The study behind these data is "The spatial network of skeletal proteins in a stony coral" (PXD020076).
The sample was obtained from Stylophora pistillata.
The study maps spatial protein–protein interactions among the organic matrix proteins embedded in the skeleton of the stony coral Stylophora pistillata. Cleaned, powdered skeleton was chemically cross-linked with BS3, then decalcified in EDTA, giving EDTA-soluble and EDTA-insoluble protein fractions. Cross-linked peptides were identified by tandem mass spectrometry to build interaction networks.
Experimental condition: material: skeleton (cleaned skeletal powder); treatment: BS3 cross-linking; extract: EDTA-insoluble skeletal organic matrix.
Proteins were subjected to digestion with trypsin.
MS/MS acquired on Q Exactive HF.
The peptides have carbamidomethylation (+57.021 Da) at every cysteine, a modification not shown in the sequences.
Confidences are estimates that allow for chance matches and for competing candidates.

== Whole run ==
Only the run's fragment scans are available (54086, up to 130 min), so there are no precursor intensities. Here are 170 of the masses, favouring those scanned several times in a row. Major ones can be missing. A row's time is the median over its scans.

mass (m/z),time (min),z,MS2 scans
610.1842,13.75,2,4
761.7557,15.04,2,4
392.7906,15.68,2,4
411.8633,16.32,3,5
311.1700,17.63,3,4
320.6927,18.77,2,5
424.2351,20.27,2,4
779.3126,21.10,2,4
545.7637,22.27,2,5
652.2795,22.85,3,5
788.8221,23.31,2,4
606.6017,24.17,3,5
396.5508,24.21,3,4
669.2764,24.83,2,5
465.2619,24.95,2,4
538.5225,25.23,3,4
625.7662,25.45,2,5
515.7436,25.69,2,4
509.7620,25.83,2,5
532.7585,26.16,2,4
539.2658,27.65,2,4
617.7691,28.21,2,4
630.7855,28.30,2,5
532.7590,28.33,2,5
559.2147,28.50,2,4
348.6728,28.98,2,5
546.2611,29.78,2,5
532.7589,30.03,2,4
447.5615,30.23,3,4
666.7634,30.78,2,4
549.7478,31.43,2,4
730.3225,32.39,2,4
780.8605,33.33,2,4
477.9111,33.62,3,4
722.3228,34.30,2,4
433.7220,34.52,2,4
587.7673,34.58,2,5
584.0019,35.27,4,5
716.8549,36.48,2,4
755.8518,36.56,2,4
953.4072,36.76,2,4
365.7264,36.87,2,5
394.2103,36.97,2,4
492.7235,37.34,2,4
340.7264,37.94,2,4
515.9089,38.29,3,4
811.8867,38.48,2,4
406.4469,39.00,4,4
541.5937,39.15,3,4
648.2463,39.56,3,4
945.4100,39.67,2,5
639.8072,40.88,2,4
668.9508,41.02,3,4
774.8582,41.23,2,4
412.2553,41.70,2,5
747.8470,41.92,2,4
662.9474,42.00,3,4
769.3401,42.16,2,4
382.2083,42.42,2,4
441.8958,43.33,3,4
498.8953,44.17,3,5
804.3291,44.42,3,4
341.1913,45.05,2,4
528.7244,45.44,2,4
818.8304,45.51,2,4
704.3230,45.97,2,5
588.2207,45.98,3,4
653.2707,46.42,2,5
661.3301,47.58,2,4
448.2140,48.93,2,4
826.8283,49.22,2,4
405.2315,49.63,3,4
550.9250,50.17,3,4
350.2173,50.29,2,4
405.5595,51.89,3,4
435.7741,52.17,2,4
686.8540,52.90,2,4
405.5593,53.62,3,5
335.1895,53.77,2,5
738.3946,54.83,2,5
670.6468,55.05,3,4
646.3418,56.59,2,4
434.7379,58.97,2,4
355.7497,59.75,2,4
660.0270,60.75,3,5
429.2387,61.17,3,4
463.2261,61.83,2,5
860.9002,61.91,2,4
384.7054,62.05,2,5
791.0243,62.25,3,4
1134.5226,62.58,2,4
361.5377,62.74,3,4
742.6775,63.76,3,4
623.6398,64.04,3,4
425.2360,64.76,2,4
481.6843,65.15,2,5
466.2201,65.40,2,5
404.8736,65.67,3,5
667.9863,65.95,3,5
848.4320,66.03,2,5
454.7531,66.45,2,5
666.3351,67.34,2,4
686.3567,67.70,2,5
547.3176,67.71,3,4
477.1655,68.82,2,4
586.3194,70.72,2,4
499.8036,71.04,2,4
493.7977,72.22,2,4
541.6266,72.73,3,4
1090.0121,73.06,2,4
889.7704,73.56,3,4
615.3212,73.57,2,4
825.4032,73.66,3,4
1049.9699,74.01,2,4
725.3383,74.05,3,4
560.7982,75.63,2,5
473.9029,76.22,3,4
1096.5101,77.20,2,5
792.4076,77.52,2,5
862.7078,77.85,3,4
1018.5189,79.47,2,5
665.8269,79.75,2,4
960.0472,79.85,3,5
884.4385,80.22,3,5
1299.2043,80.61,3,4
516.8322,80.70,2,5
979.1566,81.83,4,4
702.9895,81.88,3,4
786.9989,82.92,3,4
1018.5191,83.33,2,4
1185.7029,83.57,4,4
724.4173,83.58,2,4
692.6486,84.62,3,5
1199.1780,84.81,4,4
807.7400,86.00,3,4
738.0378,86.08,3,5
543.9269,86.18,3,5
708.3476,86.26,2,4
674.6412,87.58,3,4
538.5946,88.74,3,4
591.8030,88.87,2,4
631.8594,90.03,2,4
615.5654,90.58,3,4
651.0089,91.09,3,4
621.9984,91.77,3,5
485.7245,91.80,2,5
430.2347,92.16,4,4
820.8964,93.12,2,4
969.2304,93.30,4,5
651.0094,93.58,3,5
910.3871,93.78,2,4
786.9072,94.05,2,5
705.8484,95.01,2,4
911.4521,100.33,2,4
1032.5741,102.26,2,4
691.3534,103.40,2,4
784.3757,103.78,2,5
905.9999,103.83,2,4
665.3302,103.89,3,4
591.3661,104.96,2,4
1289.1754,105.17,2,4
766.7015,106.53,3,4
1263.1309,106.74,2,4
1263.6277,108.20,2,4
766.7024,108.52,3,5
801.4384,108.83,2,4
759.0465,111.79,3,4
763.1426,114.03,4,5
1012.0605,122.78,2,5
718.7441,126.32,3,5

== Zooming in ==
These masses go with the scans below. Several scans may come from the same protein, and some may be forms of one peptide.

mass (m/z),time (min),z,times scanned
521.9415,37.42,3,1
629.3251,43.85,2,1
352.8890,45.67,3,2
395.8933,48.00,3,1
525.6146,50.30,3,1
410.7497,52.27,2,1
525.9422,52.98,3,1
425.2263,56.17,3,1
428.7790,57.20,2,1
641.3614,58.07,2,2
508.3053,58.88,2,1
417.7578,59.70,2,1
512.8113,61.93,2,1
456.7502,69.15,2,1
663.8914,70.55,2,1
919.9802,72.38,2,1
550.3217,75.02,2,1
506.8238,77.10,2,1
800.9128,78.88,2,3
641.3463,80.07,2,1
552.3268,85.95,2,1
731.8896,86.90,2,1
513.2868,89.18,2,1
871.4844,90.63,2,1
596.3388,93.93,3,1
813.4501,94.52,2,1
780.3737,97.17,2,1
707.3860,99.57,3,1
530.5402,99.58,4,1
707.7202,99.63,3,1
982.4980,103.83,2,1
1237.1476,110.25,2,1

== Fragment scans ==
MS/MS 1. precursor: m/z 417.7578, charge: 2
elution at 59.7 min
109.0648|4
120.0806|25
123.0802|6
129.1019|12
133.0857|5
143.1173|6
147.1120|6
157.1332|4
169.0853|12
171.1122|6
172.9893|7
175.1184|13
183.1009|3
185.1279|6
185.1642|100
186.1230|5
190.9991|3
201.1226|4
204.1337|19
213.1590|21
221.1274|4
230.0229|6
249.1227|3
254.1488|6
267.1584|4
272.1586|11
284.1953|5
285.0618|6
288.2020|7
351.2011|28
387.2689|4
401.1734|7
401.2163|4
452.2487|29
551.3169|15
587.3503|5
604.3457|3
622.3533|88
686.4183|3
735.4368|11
Suggested sequence: VIAVTFGK
Assignment confidence: 0.99
Identified fragments: 120.08 [immonium F], 129.10 [y1-18], 143.12 [int(AV-28)], 147.11 [y1], 157.13 [int(IA-28)], 171.11 [int(AV)], 185.13 [int(IA)], 185.16 [a2], 186.12 [y2-18], 201.12 [int(VT)], 204.13 [y2], 213.16 [b2], 221.13 [int(TF-28)], 249.12 [int(TF)], 254.15 [int(AVT-18)], 267.16 [y5-18(2+)], 272.16 [int(AVT)], 284.20 [b3], 351.20 [y3], 452.25 [y4], 551.32 [y5], 604.35 [y6-18], 622.35 [y6], 735.44 [y7]

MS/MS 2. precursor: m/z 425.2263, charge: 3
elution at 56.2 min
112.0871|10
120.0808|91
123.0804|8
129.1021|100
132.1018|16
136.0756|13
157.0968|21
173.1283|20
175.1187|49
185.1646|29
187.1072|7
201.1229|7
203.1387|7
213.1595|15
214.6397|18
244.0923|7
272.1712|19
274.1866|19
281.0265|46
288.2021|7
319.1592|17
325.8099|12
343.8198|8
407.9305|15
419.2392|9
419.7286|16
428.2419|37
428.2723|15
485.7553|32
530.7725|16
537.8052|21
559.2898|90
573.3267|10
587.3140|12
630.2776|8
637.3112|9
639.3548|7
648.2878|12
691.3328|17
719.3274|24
Suggested sequence: GVFDQALDRPR
Assignment confidence: 0.99
Identified fragments: 112.09 [immonium R-17], 120.08 [immonium F], 129.10 [a2], 157.10 [b2], 175.12 [y1], 214.64 [y3(2+)], 244.09 [int(DQ)], 272.17 [y2], 419.24 [y7-18(2+)], 419.73 [y7-17(2+)], 428.24 [y7(2+)], 428.27 [y3], 485.76 [y8(2+)], 559.29 [y9(2+)], 639.35 [y5-17]

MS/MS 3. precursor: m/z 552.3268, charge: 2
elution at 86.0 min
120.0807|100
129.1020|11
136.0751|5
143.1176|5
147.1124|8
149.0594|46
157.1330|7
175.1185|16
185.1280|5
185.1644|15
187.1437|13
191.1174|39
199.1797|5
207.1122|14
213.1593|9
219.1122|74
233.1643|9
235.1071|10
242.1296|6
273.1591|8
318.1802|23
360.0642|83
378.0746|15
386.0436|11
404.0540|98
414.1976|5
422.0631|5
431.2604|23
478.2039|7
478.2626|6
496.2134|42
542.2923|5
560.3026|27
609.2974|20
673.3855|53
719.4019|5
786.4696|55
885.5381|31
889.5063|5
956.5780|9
Suggested sequence: FAVLLEGGGIK
Assignment confidence: 0.99
Identified fragments: 120.08 [immonium F], 129.10 [y1-18], 147.11 [y1], 185.16 [int(VL-28)], 191.12 [a2], 213.16 [int(VL)], 219.11 [b2], 318.18 [b3], 431.26 [b4], 542.29 [y6-18], 560.30 [y6], 673.39 [b6], 786.47 [y8], 885.54 [y9], 956.58 [y10]

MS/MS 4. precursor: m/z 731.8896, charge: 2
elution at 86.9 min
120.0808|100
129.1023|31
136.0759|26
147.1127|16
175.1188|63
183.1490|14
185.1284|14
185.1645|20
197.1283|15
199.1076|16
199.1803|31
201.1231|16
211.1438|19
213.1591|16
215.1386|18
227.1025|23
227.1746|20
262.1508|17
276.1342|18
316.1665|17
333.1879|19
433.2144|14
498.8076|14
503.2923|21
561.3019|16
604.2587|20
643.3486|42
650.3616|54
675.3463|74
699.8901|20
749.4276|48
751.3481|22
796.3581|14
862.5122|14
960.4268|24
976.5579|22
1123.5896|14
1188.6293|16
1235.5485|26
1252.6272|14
Suggested sequence: IPEM[Oxidation]NLVFAVSAR
Assignment confidence: 0.99
Identified fragments: 120.08 [immonium F], 175.12 [y1], 183.15 [a2], 185.16 [int(LV-28)], 199.11 [int(PE-28)], 211.14 [b2], 213.16 [int(LV)], 227.10 [int(PE)], 333.19 [y3], 503.29 [y5], 643.35 [y12-64(2+)], 650.36 [y6], 675.35 [y12(2+)], 699.89 [parent-64(2+)], 749.43 [y7], 862.51 [y8], 976.56 [y9], 1123.59 [y10], 1188.63 [y11-64], 1252.63 [y11]

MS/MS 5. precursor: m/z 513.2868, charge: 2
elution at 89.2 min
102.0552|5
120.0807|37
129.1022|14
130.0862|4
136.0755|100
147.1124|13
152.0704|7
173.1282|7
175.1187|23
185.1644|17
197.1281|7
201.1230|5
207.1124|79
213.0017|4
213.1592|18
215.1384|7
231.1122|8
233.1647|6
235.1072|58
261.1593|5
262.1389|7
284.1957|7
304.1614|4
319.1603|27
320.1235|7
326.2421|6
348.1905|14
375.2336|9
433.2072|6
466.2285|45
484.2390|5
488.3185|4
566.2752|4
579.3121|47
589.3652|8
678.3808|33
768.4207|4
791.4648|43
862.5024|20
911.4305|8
Suggested sequence: YALVIFGDK
Assignment confidence: 0.99
Identified fragments: 120.08 [immonium F], 129.10 [y1-18], 130.09 [y1-17], 136.08 [immonium Y], 147.11 [y1], 185.16 [int(LV-28)], 207.11 [a2], 213.16 [int(LV)], 233.16 [int(IF-28)], 235.11 [b2], 261.16 [int(IF)], 262.14 [y2], 284.20 [int(ALV)], 319.16 [y3], 320.12 [int(FGD)], 326.24 [int(LVI)], 348.19 [b3], 433.21 [int(IFGD)], 466.23 [y4], 579.31 [y5], 678.38 [y6], 791.46 [y7], 862.50 [y8]

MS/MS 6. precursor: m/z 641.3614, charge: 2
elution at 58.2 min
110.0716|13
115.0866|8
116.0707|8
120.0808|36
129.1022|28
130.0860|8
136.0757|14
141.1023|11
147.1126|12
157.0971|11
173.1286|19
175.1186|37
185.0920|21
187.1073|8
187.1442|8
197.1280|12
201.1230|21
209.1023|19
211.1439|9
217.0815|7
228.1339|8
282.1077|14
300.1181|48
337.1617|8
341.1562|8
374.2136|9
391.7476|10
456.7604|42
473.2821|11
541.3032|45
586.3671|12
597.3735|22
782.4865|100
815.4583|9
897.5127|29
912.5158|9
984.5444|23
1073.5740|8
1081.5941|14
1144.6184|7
Suggested sequence: LSPSDPVIVQAR
Assignment confidence: 0.99
Identified fragments: 157.10 [int(SP-28)], 173.13 [a2], 175.12 [y1], 185.09 [int(SP)], 197.13 [int(PV)], 201.12 [b2], 228.13 [int(VQ)], 282.11 [int(PSD-18)], 300.12 [int(PSD)], 374.21 [y3], 391.75 [y7(2+)], 473.28 [y4], 541.30 [y10(2+)], 586.37 [y5], 782.49 [y7], 897.51 [y8], 984.54 [y9], 1081.59 [y10]

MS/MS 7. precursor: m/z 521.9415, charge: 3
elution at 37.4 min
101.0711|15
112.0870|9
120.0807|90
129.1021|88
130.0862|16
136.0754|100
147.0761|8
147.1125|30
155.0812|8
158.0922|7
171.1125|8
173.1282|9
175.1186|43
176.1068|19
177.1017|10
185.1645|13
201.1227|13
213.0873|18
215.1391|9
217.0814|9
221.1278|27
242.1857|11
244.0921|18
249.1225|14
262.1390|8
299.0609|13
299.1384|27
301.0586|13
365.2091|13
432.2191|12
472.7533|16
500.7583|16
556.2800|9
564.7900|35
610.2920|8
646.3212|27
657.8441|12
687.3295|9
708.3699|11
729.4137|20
Suggested sequence: FTDQVKDPDEIKK isolated at M+1
Assignment confidence: 0.85
Alternatives: another sequence or form (prob. 0.15)
Identified fragments: 101.07 [immonium Q], 120.08 [immonium F], 129.10 [y1-18], 130.09 [y1-17], 147.11 [y1], 221.13 [a2], 249.12 [b2], 365.21 [y6(2+)], 657.84 [y11(2+)], 708.37 [y12(2+)], 729.41 [y6]

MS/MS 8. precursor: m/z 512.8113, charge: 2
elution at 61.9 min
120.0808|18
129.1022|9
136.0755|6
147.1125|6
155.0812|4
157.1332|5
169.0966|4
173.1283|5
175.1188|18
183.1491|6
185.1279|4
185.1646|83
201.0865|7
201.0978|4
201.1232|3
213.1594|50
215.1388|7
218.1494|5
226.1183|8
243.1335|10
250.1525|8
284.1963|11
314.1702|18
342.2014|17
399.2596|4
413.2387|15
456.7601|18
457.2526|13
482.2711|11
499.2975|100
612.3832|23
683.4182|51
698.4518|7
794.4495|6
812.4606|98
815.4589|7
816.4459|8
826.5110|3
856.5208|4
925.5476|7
Suggested sequence: VLEAIPQVR
Assignment confidence: 0.99
Identified fragments: 157.13 [int(AI-28)], 175.12 [y1], 185.13 [int(AI)], 185.16 [a2], 201.09 [int(EA)], 213.16 [b2], 215.14 [int(LE-28)], 226.12 [int(PQ)], 243.13 [int(LE)], 250.15 [y4(2+)], 314.17 [int(LEA)], 342.20 [b3], 413.24 [b4], 482.27 [y4-17], 499.30 [y4], 612.38 [y5], 683.42 [y6], 794.45 [y7-18], 812.46 [y7], 925.55 [y8]

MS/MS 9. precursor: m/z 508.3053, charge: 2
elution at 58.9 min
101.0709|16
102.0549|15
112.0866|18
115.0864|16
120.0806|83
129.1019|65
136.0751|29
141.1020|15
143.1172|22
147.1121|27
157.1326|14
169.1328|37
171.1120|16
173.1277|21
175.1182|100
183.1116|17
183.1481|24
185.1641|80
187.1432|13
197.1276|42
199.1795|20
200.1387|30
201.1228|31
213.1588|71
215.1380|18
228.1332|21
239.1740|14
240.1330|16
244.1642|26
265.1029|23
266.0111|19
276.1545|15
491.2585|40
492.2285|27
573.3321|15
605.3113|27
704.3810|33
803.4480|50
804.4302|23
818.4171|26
Suggested sequence: VLVVITDEK
Assignment confidence: 0.95
Identified fragments: 102.05 [immonium E], 129.10 [y1-18], 147.11 [y1], 185.16 [a2], 213.16 [b2], 276.15 [y2], 492.23 [y4], 605.31 [y5], 704.38 [y6], 803.45 [y7]

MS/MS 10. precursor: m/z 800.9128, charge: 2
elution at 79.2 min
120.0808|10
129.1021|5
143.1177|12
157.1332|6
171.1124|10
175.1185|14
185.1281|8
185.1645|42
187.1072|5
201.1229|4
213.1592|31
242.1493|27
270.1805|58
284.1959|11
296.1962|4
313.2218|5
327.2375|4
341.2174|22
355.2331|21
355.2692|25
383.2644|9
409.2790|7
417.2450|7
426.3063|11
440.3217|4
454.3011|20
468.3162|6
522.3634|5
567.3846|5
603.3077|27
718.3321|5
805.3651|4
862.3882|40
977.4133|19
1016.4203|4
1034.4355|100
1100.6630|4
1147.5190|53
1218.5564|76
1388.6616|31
Suggested sequence: VIGIALGDGSDGELER
Assignment confidence: 0.99
Identified fragments: 143.12 [int(IG-28)], 157.13 [int(IA-28)], 171.11 [int(IG)], 175.12 [y1], 185.13 [int(IA)], 185.16 [a2], 213.16 [b2], 242.15 [int(GIA)], 270.18 [b3], 284.20 [int(IGI)], 355.23 [int(IGIA)], 355.27 [a4], 383.26 [b4], 417.25 [y3], 426.31 [a5], 454.30 [b5], 567.38 [b6], 603.31 [y5], 718.33 [y6], 805.37 [y7], 862.39 [y8], 977.41 [y9], 1016.42 [y10-18], 1034.44 [y10], 1147.52 [y11], 1218.56 [y12], 1388.66 [y14]

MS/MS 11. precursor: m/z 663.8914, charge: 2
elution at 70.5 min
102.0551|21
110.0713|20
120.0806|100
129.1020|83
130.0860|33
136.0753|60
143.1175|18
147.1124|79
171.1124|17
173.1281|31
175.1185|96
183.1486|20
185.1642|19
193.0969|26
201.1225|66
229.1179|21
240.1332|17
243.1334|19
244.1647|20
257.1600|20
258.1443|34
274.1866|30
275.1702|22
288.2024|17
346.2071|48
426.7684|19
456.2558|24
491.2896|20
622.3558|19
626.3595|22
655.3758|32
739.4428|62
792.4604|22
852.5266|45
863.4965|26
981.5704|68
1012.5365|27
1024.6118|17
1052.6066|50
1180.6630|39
Suggested sequence: ARLDVALLEAQK
Assignment confidence: 0.98
Identified fragments: 102.06 [immonium E], 129.10 [y1-18], 130.09 [y1-17], 143.12 [int(VA-28)], 147.11 [y1], 171.11 [int(VA)], 201.12 [int(LD-28)], 229.12 [int(LD)], 243.13 [int(LE)], 257.16 [y2-18], 258.14 [y2-17], 275.17 [y2], 346.21 [y3], 426.77 [b8(2+)], 456.26 [b4], 491.29 [b9(2+)], 626.36 [b6], 655.38 [parent-17(2+)], 739.44 [b7], 852.53 [b8], 981.57 [b9], 1024.61 [a10], 1052.61 [b10], 1180.66 [b11]

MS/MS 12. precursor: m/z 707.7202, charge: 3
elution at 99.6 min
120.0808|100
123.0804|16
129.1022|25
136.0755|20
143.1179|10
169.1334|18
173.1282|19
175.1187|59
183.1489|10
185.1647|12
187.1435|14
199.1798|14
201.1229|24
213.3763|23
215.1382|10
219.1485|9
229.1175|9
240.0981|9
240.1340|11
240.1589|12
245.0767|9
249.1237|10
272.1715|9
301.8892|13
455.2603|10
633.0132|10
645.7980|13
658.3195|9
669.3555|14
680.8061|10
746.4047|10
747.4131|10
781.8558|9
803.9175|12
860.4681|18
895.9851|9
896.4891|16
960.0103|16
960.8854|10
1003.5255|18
Suggested sequence: ISGAALDKTLEEAKEIFQR isolated at M+2
Assignment confidence: 0.90
Identified fragments: 120.08 [immonium F], 173.13 [a2], 175.12 [y1], 187.14 [int(TL-28)], 201.12 [b2], 215.14 [int(TL)], 229.12 [int(LD)], 240.13 [b3-18], 669.36 [y18(3+)], 746.40 [y12(2+)], 803.92 [y13(2+)], 860.47 [y14(2+)], 895.99 [y15(2+)], 896.49 [y15(2+) 13C], 960.01 [y17(2+)], 1003.53 [y18(2+)]

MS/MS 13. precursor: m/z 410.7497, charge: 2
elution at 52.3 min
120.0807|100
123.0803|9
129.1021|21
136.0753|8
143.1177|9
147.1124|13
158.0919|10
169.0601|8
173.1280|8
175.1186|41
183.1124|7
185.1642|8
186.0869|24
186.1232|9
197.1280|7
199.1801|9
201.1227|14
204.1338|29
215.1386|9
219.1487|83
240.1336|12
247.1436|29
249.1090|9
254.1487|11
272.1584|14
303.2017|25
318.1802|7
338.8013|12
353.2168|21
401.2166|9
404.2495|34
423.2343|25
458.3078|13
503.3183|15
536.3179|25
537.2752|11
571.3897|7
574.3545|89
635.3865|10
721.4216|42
Suggested sequence: VFAVTVGK
Assignment confidence: 0.99
Identified fragments: 120.08 [immonium F], 129.10 [y1-18], 147.11 [y1], 173.13 [int(VT-28)], 183.11 [int(VT-18)], 186.12 [y2-18], 201.12 [int(VT)], 204.13 [y2], 219.15 [a2], 247.14 [b2], 254.15 [int(AVT-18)], 272.16 [int(AVT)], 303.20 [y3], 318.18 [b3], 404.25 [y4], 503.32 [y5], 574.35 [y6], 721.42 [y7]

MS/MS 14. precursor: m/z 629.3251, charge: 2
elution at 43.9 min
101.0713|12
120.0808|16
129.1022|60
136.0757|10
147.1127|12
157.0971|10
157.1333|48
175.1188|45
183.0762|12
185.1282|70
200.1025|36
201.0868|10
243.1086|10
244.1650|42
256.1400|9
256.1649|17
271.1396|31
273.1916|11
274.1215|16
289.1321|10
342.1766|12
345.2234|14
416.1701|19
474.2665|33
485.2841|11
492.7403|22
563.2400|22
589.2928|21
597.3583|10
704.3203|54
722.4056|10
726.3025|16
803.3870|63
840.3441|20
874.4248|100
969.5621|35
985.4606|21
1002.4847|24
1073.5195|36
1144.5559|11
Suggested sequence: LAAQAVDN[Deamidated]EGIR
Assignment confidence: 0.99
Identified fragments: 101.07 [immonium Q], 157.13 [a2], 175.12 [y1], 185.13 [b2], 200.10 [int(AQ)], 256.16 [b3], 271.14 [int(AAQ)], 342.18 [int(AAQA)], 345.22 [y3], 474.27 [y4], 492.74 [y9-18(2+)], 589.29 [y5], 704.32 [y6], 803.39 [y7], 874.42 [y8], 985.46 [y9-17], 1002.48 [y9], 1073.52 [y10], 1144.56 [y11]

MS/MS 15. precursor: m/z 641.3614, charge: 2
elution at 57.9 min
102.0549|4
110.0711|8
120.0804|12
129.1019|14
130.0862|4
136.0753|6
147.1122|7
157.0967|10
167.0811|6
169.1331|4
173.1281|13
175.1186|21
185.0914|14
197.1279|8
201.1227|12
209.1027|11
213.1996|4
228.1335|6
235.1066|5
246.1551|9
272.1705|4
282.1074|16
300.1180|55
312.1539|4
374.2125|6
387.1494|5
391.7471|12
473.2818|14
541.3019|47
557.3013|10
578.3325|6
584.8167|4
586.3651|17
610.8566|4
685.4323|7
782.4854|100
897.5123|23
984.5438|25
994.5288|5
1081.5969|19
The same precursor as scan 6 and at about the same time. Shared peaks include scan 6's y4, y5, y7, y7(2+), y8, y9, y10 and y10(2+).
Suggested sequence: LSPSDPVIVQAR
Assignment confidence: 0.99
Identified fragments: 157.10 [int(SP-28)], 167.08 [int(SP-18)], 169.13 [int(PV-28)], 173.13 [a2], 175.12 [y1], 185.09 [int(SP)], 197.13 [int(PV)], 201.12 [b2], 228.13 [int(VQ)], 246.16 [y2], 282.11 [int(PSD-18)], 300.12 [int(PSD)], 312.15 [int(DPV)], 374.21 [y3], 387.15 [int(SPSD)], 391.75 [y7(2+)], 473.28 [y4], 541.30 [y10(2+)], 584.82 [y11(2+)], 586.37 [y5], 685.43 [y6], 782.49 [y7], 897.51 [y8], 984.54 [y9], 1081.60 [y10]

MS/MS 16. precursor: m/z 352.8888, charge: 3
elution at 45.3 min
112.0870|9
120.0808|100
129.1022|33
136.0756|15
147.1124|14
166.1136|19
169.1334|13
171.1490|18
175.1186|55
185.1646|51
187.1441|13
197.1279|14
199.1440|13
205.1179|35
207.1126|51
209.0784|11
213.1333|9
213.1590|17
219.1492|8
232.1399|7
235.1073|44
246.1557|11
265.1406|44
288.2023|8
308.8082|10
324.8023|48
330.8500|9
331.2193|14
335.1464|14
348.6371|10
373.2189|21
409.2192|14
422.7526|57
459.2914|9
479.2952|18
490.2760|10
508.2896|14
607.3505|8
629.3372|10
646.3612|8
Suggested sequence: VIVVISDRR
Assignment confidence: 0.95
Identified fragments: 112.09 [immonium R-17], 166.11 [y2(2+)], 175.12 [y1], 185.16 [a2], 213.16 [b2], 331.22 [y2], 373.22 [y6(2+)], 422.75 [y7(2+)], 479.30 [y8(2+)], 629.34 [y5-17], 646.36 [y5]

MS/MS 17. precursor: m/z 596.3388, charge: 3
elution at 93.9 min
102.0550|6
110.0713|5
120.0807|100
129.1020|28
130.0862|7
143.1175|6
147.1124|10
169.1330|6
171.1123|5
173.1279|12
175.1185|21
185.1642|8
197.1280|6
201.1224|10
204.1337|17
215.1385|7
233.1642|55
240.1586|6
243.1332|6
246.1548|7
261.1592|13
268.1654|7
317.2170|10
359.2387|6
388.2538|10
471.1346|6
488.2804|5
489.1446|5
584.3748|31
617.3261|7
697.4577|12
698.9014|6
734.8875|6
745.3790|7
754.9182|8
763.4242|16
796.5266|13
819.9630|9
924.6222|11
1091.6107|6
Suggested sequence: FLEEDDIKVIPVALGK isolated at M+1
Assignment confidence: 0.99
Identified fragments: 102.06 [immonium E], 120.08 [immonium F], 129.10 [y1-18], 130.09 [y1-17], 143.12 [int(VA-28)], 147.11 [y1], 169.13 [int(PV-28)], 171.11 [int(VA)], 197.13 [int(PV)], 204.13 [y2], 215.14 [int(LE-28)], 233.16 [a2], 243.13 [int(LE)], 261.16 [b2], 268.17 [int(PVA)], 317.22 [y3], 388.25 [y4], 489.14 [int(EEDD)], 584.37 [y6], 697.46 [y7], 698.90 [y13(2+)], 754.92 [y14-17(2+)], 763.42 [y14(2+)], 796.53 [y8], 819.96 [y15(2+)], 924.62 [y9]

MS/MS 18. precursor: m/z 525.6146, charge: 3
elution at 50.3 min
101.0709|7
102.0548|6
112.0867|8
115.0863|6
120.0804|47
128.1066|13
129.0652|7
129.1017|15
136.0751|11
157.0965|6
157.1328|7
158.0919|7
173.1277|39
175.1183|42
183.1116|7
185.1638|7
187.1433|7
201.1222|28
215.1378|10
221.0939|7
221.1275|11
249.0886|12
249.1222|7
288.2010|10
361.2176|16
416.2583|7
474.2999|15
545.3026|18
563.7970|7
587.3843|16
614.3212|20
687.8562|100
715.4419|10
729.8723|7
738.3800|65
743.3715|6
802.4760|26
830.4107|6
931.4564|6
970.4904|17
Suggested sequence: VTFTRPVNDEQLR
Assignment confidence: 0.99
Identified fragments: 101.07 [immonium Q], 102.05 [immonium E], 112.09 [immonium R-17], 120.08 [immonium F], 158.09 [y1-17], 173.13 [a2], 175.12 [y1], 183.11 [b2-18], 201.12 [b2], 221.13 [int(TF-28)], 249.12 [int(TF)], 288.20 [y2], 416.26 [y3], 545.30 [y4], 563.80 [y9(2+)], 614.32 [y10(2+)], 687.86 [y11(2+)], 729.87 [y12-17(2+)], 738.38 [y12(2+)], 970.49 [y8]
Probably co-isolated: M[Oxidation]TSQLLSVR/2 at m/z 525.78, with 249.09 [b2], 361.22 [y3], 474.30 [y4], 587.38 [y5], 715.44 [y6], 802.48 [y7]

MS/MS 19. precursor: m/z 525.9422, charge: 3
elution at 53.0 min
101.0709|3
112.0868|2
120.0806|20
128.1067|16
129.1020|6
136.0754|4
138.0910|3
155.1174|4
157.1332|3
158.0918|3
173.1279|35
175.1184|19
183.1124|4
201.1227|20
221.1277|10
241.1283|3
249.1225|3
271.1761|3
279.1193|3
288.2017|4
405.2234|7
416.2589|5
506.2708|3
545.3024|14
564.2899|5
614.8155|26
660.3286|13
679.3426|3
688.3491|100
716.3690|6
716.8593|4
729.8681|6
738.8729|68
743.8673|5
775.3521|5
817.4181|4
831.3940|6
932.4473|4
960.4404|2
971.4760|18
Relative to scan 18, the neutral mass is about 0.98 Da heavier. Recurring here: that scan's b2, y1, y2, y3 and y4. Shifted by that mass, divided by the ion's charge: that scan's y8 to 971.48, y9(2+) to 564.29, y10(2+) to 614.82, y11(2+) to 688.35, y12(2+) to 738.87.
Suggested sequence: VTFTRPVN[Deamidated]DEQLR
Assignment confidence: 0.99
Identified fragments: 101.07 [immonium Q], 112.09 [immonium R-17], 120.08 [immonium F], 158.09 [y1-17], 173.13 [a2], 175.12 [y1], 183.11 [b2-18], 201.12 [b2], 221.13 [int(TF-28)], 249.12 [int(TF)], 271.18 [y2-17], 288.20 [y2], 405.22 [int(FTR)], 416.26 [y3], 506.27 [int(TFTR)], 545.30 [y4], 564.29 [y9(2+)], 614.82 [y10(2+)], 660.33 [y5], 679.34 [y11-18(2+)], 688.35 [y11(2+)], 729.87 [y12-18(2+)], 738.87 [y12(2+)], 775.35 [y6], 971.48 [y8]

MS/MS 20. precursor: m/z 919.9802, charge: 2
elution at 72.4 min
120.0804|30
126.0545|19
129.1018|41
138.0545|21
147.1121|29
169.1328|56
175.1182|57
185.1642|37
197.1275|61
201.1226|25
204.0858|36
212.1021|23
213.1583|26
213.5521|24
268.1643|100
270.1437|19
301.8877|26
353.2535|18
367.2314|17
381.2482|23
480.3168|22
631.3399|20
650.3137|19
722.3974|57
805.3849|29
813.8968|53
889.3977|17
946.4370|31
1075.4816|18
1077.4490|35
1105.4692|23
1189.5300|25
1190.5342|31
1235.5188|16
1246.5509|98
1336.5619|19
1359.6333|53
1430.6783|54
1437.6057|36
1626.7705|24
Suggested sequence: VIPVALGNEAN[Deamidated]ENELQK
Assignment confidence: 0.90
Identified fragments: 129.10 [y1-18], 147.11 [y1], 185.16 [a2], 213.16 [b2], 268.16 [int(PVA)], 381.25 [int(IPVA)], 480.32 [b5], 631.34 [y5], 805.38 [y15-17(2+)], 813.90 [y15(2+)], 946.44 [y8], 1075.48 [y9], 1189.53 [y10], 1190.53 [y10 13C], 1246.55 [y11], 1359.63 [y12], 1430.68 [y13], 1626.77 [y15]

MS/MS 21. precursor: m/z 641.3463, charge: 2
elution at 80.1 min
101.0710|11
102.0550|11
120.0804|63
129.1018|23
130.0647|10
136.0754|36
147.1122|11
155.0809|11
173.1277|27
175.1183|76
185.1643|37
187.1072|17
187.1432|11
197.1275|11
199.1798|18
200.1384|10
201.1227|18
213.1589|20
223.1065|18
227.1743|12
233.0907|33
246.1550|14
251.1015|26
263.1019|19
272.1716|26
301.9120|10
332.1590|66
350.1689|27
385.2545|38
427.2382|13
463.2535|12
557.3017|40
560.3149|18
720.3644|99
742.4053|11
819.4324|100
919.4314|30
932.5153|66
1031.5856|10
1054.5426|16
Suggested sequence: YSVIVYGDIPR
Assignment confidence: 0.99
Identified fragments: 136.08 [immonium Y], 175.12 [y1], 185.16 [int(VI-28)], 187.11 [int(SV)], 213.16 [int(VI)], 223.11 [a2], 233.09 [b2-18], 251.10 [b2], 272.17 [y2], 332.16 [b3-18], 350.17 [b3], 385.25 [y3], 463.25 [b4], 557.30 [y5], 720.36 [y6], 819.43 [y7], 932.52 [y8], 1031.59 [y9]

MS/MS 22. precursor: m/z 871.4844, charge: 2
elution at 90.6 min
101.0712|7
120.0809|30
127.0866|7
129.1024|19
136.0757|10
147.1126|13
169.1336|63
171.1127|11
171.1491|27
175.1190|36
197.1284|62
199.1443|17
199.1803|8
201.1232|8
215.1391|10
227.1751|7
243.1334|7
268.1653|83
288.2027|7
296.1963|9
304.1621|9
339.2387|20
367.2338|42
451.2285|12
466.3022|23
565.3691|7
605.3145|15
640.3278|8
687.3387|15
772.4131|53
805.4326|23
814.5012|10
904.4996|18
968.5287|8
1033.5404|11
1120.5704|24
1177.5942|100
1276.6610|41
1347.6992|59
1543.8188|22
Suggested sequence: VVPVAVGSEVSLSELEK
Assignment confidence: 0.99
Identified fragments: 129.10 [y1-18], 147.11 [y1], 169.13 [int(VP-28)], 171.11 [int(VA)], 171.15 [a2], 197.13 [int(VP)], 199.14 [b2], 201.12 [int(SL)], 215.14 [int(EL-28)], 243.13 [int(EL)], 268.17 [int(PVA)], 296.20 [b3], 367.23 [int(VPVA)], 466.30 [b5], 565.37 [b6], 605.31 [y5], 772.41 [y15(2+)], 805.43 [y7], 904.50 [y8], 1033.54 [y9], 1120.57 [y10], 1177.59 [y11], 1276.66 [y12], 1347.70 [y13], 1543.82 [y15]

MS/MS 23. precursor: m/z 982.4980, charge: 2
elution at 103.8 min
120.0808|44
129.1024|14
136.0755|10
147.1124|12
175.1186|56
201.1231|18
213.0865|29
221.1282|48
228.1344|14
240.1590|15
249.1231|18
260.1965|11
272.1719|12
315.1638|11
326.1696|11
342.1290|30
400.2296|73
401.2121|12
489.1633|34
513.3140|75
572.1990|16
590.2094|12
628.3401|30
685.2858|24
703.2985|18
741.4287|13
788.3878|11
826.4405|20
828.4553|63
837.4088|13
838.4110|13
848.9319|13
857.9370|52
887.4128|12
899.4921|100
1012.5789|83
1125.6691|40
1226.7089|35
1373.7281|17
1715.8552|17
Suggested sequence: TFPDEM[Oxidation]TLLASLDLPQR isolated at M+1
Assignment confidence: 0.99
Identified fragments: 120.08 [immonium F], 175.12 [y1], 201.12 [int(SL)], 213.09 [int(PD)], 221.13 [a2], 249.12 [b2], 326.17 [int(DLP)], 342.13 [int(PDE)], 400.23 [y3], 489.16 [int(PDEM[Oxidation])], 513.31 [y4], 590.21 [int(PDEM[Oxidation]T)], 628.34 [y5], 703.30 [int(PDEM[Oxidation]TL)], 741.43 [y6], 828.46 [y7], 848.93 [y15-18(2+)], 857.94 [y15(2+)], 887.41 [b8-64], 899.49 [y8], 1012.58 [y9], 1125.67 [y10], 1226.71 [y11]

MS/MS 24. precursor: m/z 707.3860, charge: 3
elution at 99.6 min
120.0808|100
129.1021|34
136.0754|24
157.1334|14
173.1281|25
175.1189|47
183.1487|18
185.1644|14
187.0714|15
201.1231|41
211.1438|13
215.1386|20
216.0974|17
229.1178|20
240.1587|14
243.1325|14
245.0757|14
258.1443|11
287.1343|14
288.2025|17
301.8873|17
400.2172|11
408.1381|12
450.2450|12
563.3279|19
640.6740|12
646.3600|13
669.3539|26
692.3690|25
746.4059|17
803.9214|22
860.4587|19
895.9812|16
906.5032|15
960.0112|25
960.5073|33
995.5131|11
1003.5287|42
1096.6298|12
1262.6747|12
Suggested sequence: ISGAALDKTLEEAKEIFQR isolated at M+1
Assignment confidence: 0.99
Identified fragments: 120.08 [immonium F], 173.13 [a2], 175.12 [y1], 201.12 [b2], 215.14 [int(TL)], 216.10 [int(SGA)], 229.12 [int(LD)], 243.13 [int(LE)], 258.14 [b3], 287.13 [int(SGAA)], 400.22 [b5], 450.25 [y3], 563.33 [y4], 669.35 [y18(3+)], 692.37 [y5], 746.41 [y12(2+)], 803.92 [y13(2+)], 860.46 [y14(2+)], 895.98 [y15(2+)], 960.01 [y17(2+)], 960.51 [y17(2+) 13C], 1003.53 [y18(2+)], 1262.67 [y10]

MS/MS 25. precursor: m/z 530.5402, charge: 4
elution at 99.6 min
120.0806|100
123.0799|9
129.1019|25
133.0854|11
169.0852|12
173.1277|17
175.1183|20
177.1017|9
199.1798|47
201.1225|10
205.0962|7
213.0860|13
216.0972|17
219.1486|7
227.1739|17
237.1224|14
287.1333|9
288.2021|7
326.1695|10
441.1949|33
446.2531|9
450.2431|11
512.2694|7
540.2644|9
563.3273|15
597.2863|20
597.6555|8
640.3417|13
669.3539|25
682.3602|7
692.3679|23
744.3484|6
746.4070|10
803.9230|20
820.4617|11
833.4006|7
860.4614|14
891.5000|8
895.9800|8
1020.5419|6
Suggested sequence: ISGAALDKTLEEAKEIFQR
Assignment confidence: 0.99
Identified fragments: 120.08 [immonium F], 173.13 [a2], 175.12 [y1], 201.12 [b2], 216.10 [int(SGA)], 287.13 [int(SGAA)], 446.25 [y7(2+)], 450.24 [y3], 563.33 [y4], 597.66 [y15(3+)], 640.34 [y17(3+)], 669.35 [y18(3+)], 682.36 [y11(2+)], 692.37 [y5], 746.41 [y12(2+)], 803.92 [y13(2+)], 820.46 [y6], 860.46 [y14(2+)], 891.50 [y7], 895.98 [y15(2+)], 1020.54 [y8]

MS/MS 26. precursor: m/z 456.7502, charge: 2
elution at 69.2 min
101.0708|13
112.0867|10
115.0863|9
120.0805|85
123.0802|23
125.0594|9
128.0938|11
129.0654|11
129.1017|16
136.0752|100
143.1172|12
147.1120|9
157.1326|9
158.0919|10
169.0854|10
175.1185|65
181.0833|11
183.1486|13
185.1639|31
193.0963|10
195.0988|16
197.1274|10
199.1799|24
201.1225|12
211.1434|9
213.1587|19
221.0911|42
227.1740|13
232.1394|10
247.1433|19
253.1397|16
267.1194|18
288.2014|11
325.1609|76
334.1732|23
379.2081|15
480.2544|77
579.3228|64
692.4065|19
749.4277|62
Suggested sequence: YGLVTFGR
Assignment confidence: 0.99
Identified fragments: 112.09 [immonium R-17], 120.08 [immonium F], 136.08 [immonium Y], 158.09 [y1-17], 175.12 [y1], 185.16 [int(LV-28)], 193.10 [a2], 201.12 [int(VT)], 213.16 [int(LV)], 221.09 [b2], 232.14 [y2], 334.17 [b3], 379.21 [y3], 480.25 [y4], 579.32 [y5], 692.41 [y6], 749.43 [y7]

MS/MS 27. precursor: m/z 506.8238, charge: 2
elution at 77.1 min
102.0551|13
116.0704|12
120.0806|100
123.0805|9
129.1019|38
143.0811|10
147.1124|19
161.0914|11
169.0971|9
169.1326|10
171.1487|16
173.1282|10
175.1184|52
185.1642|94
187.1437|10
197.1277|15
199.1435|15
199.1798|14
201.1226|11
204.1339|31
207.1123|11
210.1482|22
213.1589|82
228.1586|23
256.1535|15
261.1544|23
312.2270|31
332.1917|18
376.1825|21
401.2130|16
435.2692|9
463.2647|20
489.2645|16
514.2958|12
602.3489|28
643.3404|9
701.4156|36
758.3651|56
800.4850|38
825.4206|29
Suggested sequence: VLVVLIDNK
Assignment confidence: 0.98
Identified fragments: 129.10 [y1-18], 147.11 [y1], 185.16 [a2], 213.16 [b2], 261.15 [y2], 312.23 [b3], 376.18 [y3], 489.26 [y4], 602.35 [y5], 701.42 [y6], 800.49 [y7]

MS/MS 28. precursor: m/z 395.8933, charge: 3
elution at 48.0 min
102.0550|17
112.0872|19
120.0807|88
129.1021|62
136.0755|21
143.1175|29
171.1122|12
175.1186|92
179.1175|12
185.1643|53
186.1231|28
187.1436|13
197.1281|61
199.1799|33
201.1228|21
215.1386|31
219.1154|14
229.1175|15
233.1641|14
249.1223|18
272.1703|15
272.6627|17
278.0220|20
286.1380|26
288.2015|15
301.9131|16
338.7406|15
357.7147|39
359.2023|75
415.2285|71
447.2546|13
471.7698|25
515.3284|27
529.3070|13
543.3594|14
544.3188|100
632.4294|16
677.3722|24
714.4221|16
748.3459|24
Suggested sequence: ELIDGIGKPSR isolated at M+1
Assignment confidence: 0.99
Identified fragments: 102.06 [a1], 112.09 [immonium R-17], 175.12 [y1], 215.14 [a2], 272.66 [y5(2+)], 286.14 [int(IDG)], 357.71 [y7(2+)], 359.20 [y3], 415.23 [y8(2+)], 471.77 [y9(2+)], 544.32 [y5], 714.42 [y7]

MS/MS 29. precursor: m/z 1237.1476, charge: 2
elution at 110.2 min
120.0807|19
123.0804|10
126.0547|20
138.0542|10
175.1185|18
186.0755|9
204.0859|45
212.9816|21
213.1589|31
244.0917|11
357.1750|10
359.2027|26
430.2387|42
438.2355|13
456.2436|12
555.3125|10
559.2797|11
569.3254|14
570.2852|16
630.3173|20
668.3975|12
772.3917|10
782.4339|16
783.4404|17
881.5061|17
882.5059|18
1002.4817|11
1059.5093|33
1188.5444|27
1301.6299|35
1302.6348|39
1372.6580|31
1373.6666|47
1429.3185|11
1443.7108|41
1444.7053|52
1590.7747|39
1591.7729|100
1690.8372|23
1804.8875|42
Suggested sequence: TPKIDLGFVISAYAASATDTFQR isolated at M+1
Assignment confidence: 0.60
Alternatives: another sequence or form (prob. 0.40)
Identified fragments: 120.08 [immonium F], 175.12 [y1], 555.31 [b5], 668.40 [b6], 1804.89 [y17]

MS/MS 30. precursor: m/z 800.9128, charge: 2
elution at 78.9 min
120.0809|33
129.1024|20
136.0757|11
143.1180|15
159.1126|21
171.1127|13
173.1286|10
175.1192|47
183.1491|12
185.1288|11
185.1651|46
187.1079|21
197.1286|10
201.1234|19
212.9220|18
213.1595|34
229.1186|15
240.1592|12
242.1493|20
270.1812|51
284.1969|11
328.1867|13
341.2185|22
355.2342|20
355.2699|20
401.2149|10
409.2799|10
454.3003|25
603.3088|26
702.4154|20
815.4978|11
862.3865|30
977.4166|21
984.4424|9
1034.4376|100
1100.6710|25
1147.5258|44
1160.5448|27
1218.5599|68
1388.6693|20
The same precursor as scan 10 and at about the same time. Shared peaks include scan 10's y1, y5, y8, y9, y10, y11, y12 and y14.
Suggested sequence: VIGIALGDGSDGELER
Assignment confidence: 0.99
Identified fragments: 143.12 [int(IG-28)], 171.11 [int(IG)], 175.12 [y1], 185.13 [int(IA)], 185.17 [a2], 213.16 [b2], 242.15 [int(GIA)], 270.18 [b3], 284.20 [int(IGI)], 355.23 [int(IGIA)], 454.30 [b5], 603.31 [y5], 862.39 [y8], 977.42 [y9], 1034.44 [y10], 1147.53 [y11], 1218.56 [y12], 1388.67 [y14]

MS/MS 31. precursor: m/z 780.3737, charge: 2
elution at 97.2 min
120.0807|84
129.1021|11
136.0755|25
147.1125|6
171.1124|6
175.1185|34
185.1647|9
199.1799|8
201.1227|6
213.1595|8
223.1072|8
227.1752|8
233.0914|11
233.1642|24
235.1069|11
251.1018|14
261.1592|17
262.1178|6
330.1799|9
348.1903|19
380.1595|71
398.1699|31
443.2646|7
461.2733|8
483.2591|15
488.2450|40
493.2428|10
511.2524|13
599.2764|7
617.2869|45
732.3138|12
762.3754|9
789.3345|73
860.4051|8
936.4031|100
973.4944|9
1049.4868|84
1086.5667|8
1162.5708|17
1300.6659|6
Suggested sequence: YSFILFGDEPSER
Assignment confidence: 0.99
Identified fragments: 120.08 [immonium F], 136.08 [immonium Y], 175.12 [y1], 199.18 [int(IL-28)], 223.11 [a2], 227.18 [int(IL)], 233.09 [b2-18], 233.16 [int(FI-28)], 235.11 [int(SF)], 251.10 [b2], 261.16 [int(FI)], 330.18 [int(SFI-18)], 348.19 [int(SFI)], 380.16 [b3-18], 398.17 [b3], 461.27 [int(SFIL)], 483.26 [a4], 488.25 [y4], 493.24 [b4-18], 511.25 [b4], 599.28 [y5-18], 617.29 [y5], 732.31 [y6], 789.33 [y7], 936.40 [y8], 1049.49 [y9], 1162.57 [y10]

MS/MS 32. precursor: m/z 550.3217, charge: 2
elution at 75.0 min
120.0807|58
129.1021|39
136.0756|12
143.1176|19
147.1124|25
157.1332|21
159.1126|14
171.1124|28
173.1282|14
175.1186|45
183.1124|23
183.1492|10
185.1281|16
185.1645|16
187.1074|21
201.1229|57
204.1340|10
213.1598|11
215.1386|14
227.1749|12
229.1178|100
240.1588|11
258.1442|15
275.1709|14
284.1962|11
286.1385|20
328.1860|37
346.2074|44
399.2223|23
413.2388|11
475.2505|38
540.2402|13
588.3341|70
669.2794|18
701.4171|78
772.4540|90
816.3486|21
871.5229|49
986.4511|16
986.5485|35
Compared with scan 11, the neutral mass is about 227.14 Da lighter. Recurring here: that scan's y1, y2 and y3. Moved by the same mass: scan 11's b4 to 229.12 (b2 here), b6 to 399.22 (b4 here).
Suggested sequence: LDVALLEAQK
Assignment confidence: 0.99
Identified fragments: 129.10 [y1-18], 143.12 [int(VA-28)], 147.11 [y1], 157.13 [int(AL-28)], 171.11 [int(VA)], 185.13 [int(AL)], 201.12 [a2], 227.17 [int(LL)], 229.12 [b2], 258.14 [y2-17], 275.17 [y2], 284.20 [int(VAL)], 286.14 [int(DVA)], 328.19 [b3], 346.21 [y3], 399.22 [b4], 475.25 [y4], 588.33 [y5], 701.42 [y6], 772.45 [y7], 871.52 [y8], 986.55 [y9]

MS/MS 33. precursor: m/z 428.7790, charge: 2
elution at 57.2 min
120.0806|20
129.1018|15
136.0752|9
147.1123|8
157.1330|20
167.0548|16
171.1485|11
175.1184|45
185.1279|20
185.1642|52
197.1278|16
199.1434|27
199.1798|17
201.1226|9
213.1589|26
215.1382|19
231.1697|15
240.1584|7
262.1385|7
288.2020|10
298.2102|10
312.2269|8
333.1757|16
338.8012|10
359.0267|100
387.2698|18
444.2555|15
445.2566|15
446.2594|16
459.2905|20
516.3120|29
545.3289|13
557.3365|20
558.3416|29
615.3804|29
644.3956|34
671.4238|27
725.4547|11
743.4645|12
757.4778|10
Suggested sequence: VLVVIADK
Assignment confidence: 0.98
Identified fragments: 129.10 [y1-18], 147.11 [y1], 185.16 [a2], 213.16 [b2], 262.14 [y2], 312.23 [b3], 333.18 [y3], 446.26 [y4], 545.33 [y5], 644.40 [y6], 757.48 [y7]

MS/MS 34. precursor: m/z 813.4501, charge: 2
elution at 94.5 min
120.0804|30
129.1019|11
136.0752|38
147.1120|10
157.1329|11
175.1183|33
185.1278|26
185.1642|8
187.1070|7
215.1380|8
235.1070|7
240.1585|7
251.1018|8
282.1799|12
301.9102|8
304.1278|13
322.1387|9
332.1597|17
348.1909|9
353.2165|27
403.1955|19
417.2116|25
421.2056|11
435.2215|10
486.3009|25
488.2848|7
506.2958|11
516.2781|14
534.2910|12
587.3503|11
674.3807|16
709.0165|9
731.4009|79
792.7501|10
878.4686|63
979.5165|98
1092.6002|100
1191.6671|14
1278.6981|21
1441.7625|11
Suggested sequence: IAYSVLTFGSTPTIR
Assignment confidence: 0.99
Identified fragments: 120.08 [immonium F], 136.08 [immonium Y], 157.13 [a2], 175.12 [y1], 185.13 [b2], 187.11 [int(SV)], 215.14 [int(LT)], 235.11 [int(AY)], 251.10 [int(YS)], 304.13 [int(AYS-18)], 322.14 [int(AYS)], 348.19 [b3], 417.21 [b4-18], 421.21 [int(AYSV)], 435.22 [b4], 486.30 [y4], 506.30 [a5], 516.28 [b5-18], 534.29 [b5], 587.35 [y5], 674.38 [y6], 731.40 [y7], 878.47 [y8], 979.52 [y9], 1092.60 [y10], 1191.67 [y11], 1278.70 [y12], 1441.76 [y13]

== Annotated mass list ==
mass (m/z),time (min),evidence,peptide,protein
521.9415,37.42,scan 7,FTDQVKDPDEIKK isolated at M+1,Col6a4
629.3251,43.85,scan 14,LAAQAVDN[Deamidated]EGIR,Col6a4
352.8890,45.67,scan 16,VIVVISDRR,Col6a4
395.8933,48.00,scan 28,ELIDGIGKPSR isolated at M+1,Col6a4
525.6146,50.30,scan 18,VTFTRPVNDEQLR,Col6a4
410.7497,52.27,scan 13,VFAVTVGK,Col6a4
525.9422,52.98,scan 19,VTFTRPVN[Deamidated]DEQLR,Col6a4
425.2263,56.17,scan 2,GVFDQALDRPR,Col6a4
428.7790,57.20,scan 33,VLVVIADK,Col6a4
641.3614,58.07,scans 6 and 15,LSPSDPVIVQAR,Col6a4
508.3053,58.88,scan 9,VLVVITDEK,Col6a4
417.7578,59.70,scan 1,VIAVTFGK,Col6a4
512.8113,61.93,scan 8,VLEAIPQVR,Col6a4
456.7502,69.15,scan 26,YGLVTFGR,Col6a4
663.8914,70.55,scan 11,ARLDVALLEAQK,Col6a4
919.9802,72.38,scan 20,VIPVALGNEAN[Deamidated]ENELQK,Col6a4
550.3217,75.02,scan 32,LDVALLEAQK,Col6a4
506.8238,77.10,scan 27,VLVVLIDNK,Col6a4
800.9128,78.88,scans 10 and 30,VIGIALGDGSDGELER,Col6a4
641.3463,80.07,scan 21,YSVIVYGDIPR,Col6a4
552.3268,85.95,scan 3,FAVLLEGGGIK,Col6a4
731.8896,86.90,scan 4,IPEM[Oxidation]NLVFAVSAR,Col6a4
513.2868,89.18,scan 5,YALVIFGDK,Col6a4
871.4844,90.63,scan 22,VVPVAVGSEVSLSELEK,Col6a4
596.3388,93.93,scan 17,FLEEDDIKVIPVALGK isolated at M+1,Col6a4
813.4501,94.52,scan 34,IAYSVLTFGSTPTIR,Col6a4
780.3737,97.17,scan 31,YSFILFGDEPSER,Col6a4
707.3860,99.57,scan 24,ISGAALDKTLEEAKEIFQR isolated at M+1,Col6a4
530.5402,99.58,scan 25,ISGAALDKTLEEAKEIFQR,Col6a4
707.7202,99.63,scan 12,ISGAALDKTLEEAKEIFQR isolated at M+2,Col6a4
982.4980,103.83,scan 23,TFPDEM[Oxidation]TLLASLDLPQR isolated at M+1,Col6a4
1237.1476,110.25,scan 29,TPKIDLGFVISAYAASATDTFQR isolated at M+1 (uncertain),"Col6a4, if the peptide is right"

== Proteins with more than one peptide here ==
- Scans 1, 2, 3, 4, 5, 6, 7, 8, 9, 10, 11, 12, 13, 14, 15, 16, 17, 18, 19, 20, 21, 22, 23, 24, 25, 26, 27, 28, 30, 31, 32, 33 and 34: 28 peptides of Collagen alpha-4(VI) chain (Col6a4, A0A2B4S7W0). These scans cover residues 4798-4817, 5312-5322, 5638-5649, 5851-5859, 6038-6046, 6165-6177, 6222-6233, 6522-6530, 6706-6718, 6742-6760, 6940-6947, 7050-7066, 7368-7383, 7427-7439, 7533-7540, 7793-7801, 7855-7867, 8053-8063, 8214-8221, 8581-8595, 8648-8656, 8678-8693, 8956-8966, 9048-9064, 9420-9436 and 9743-9753 of its 9852 residues. Scan 29 may belong here too.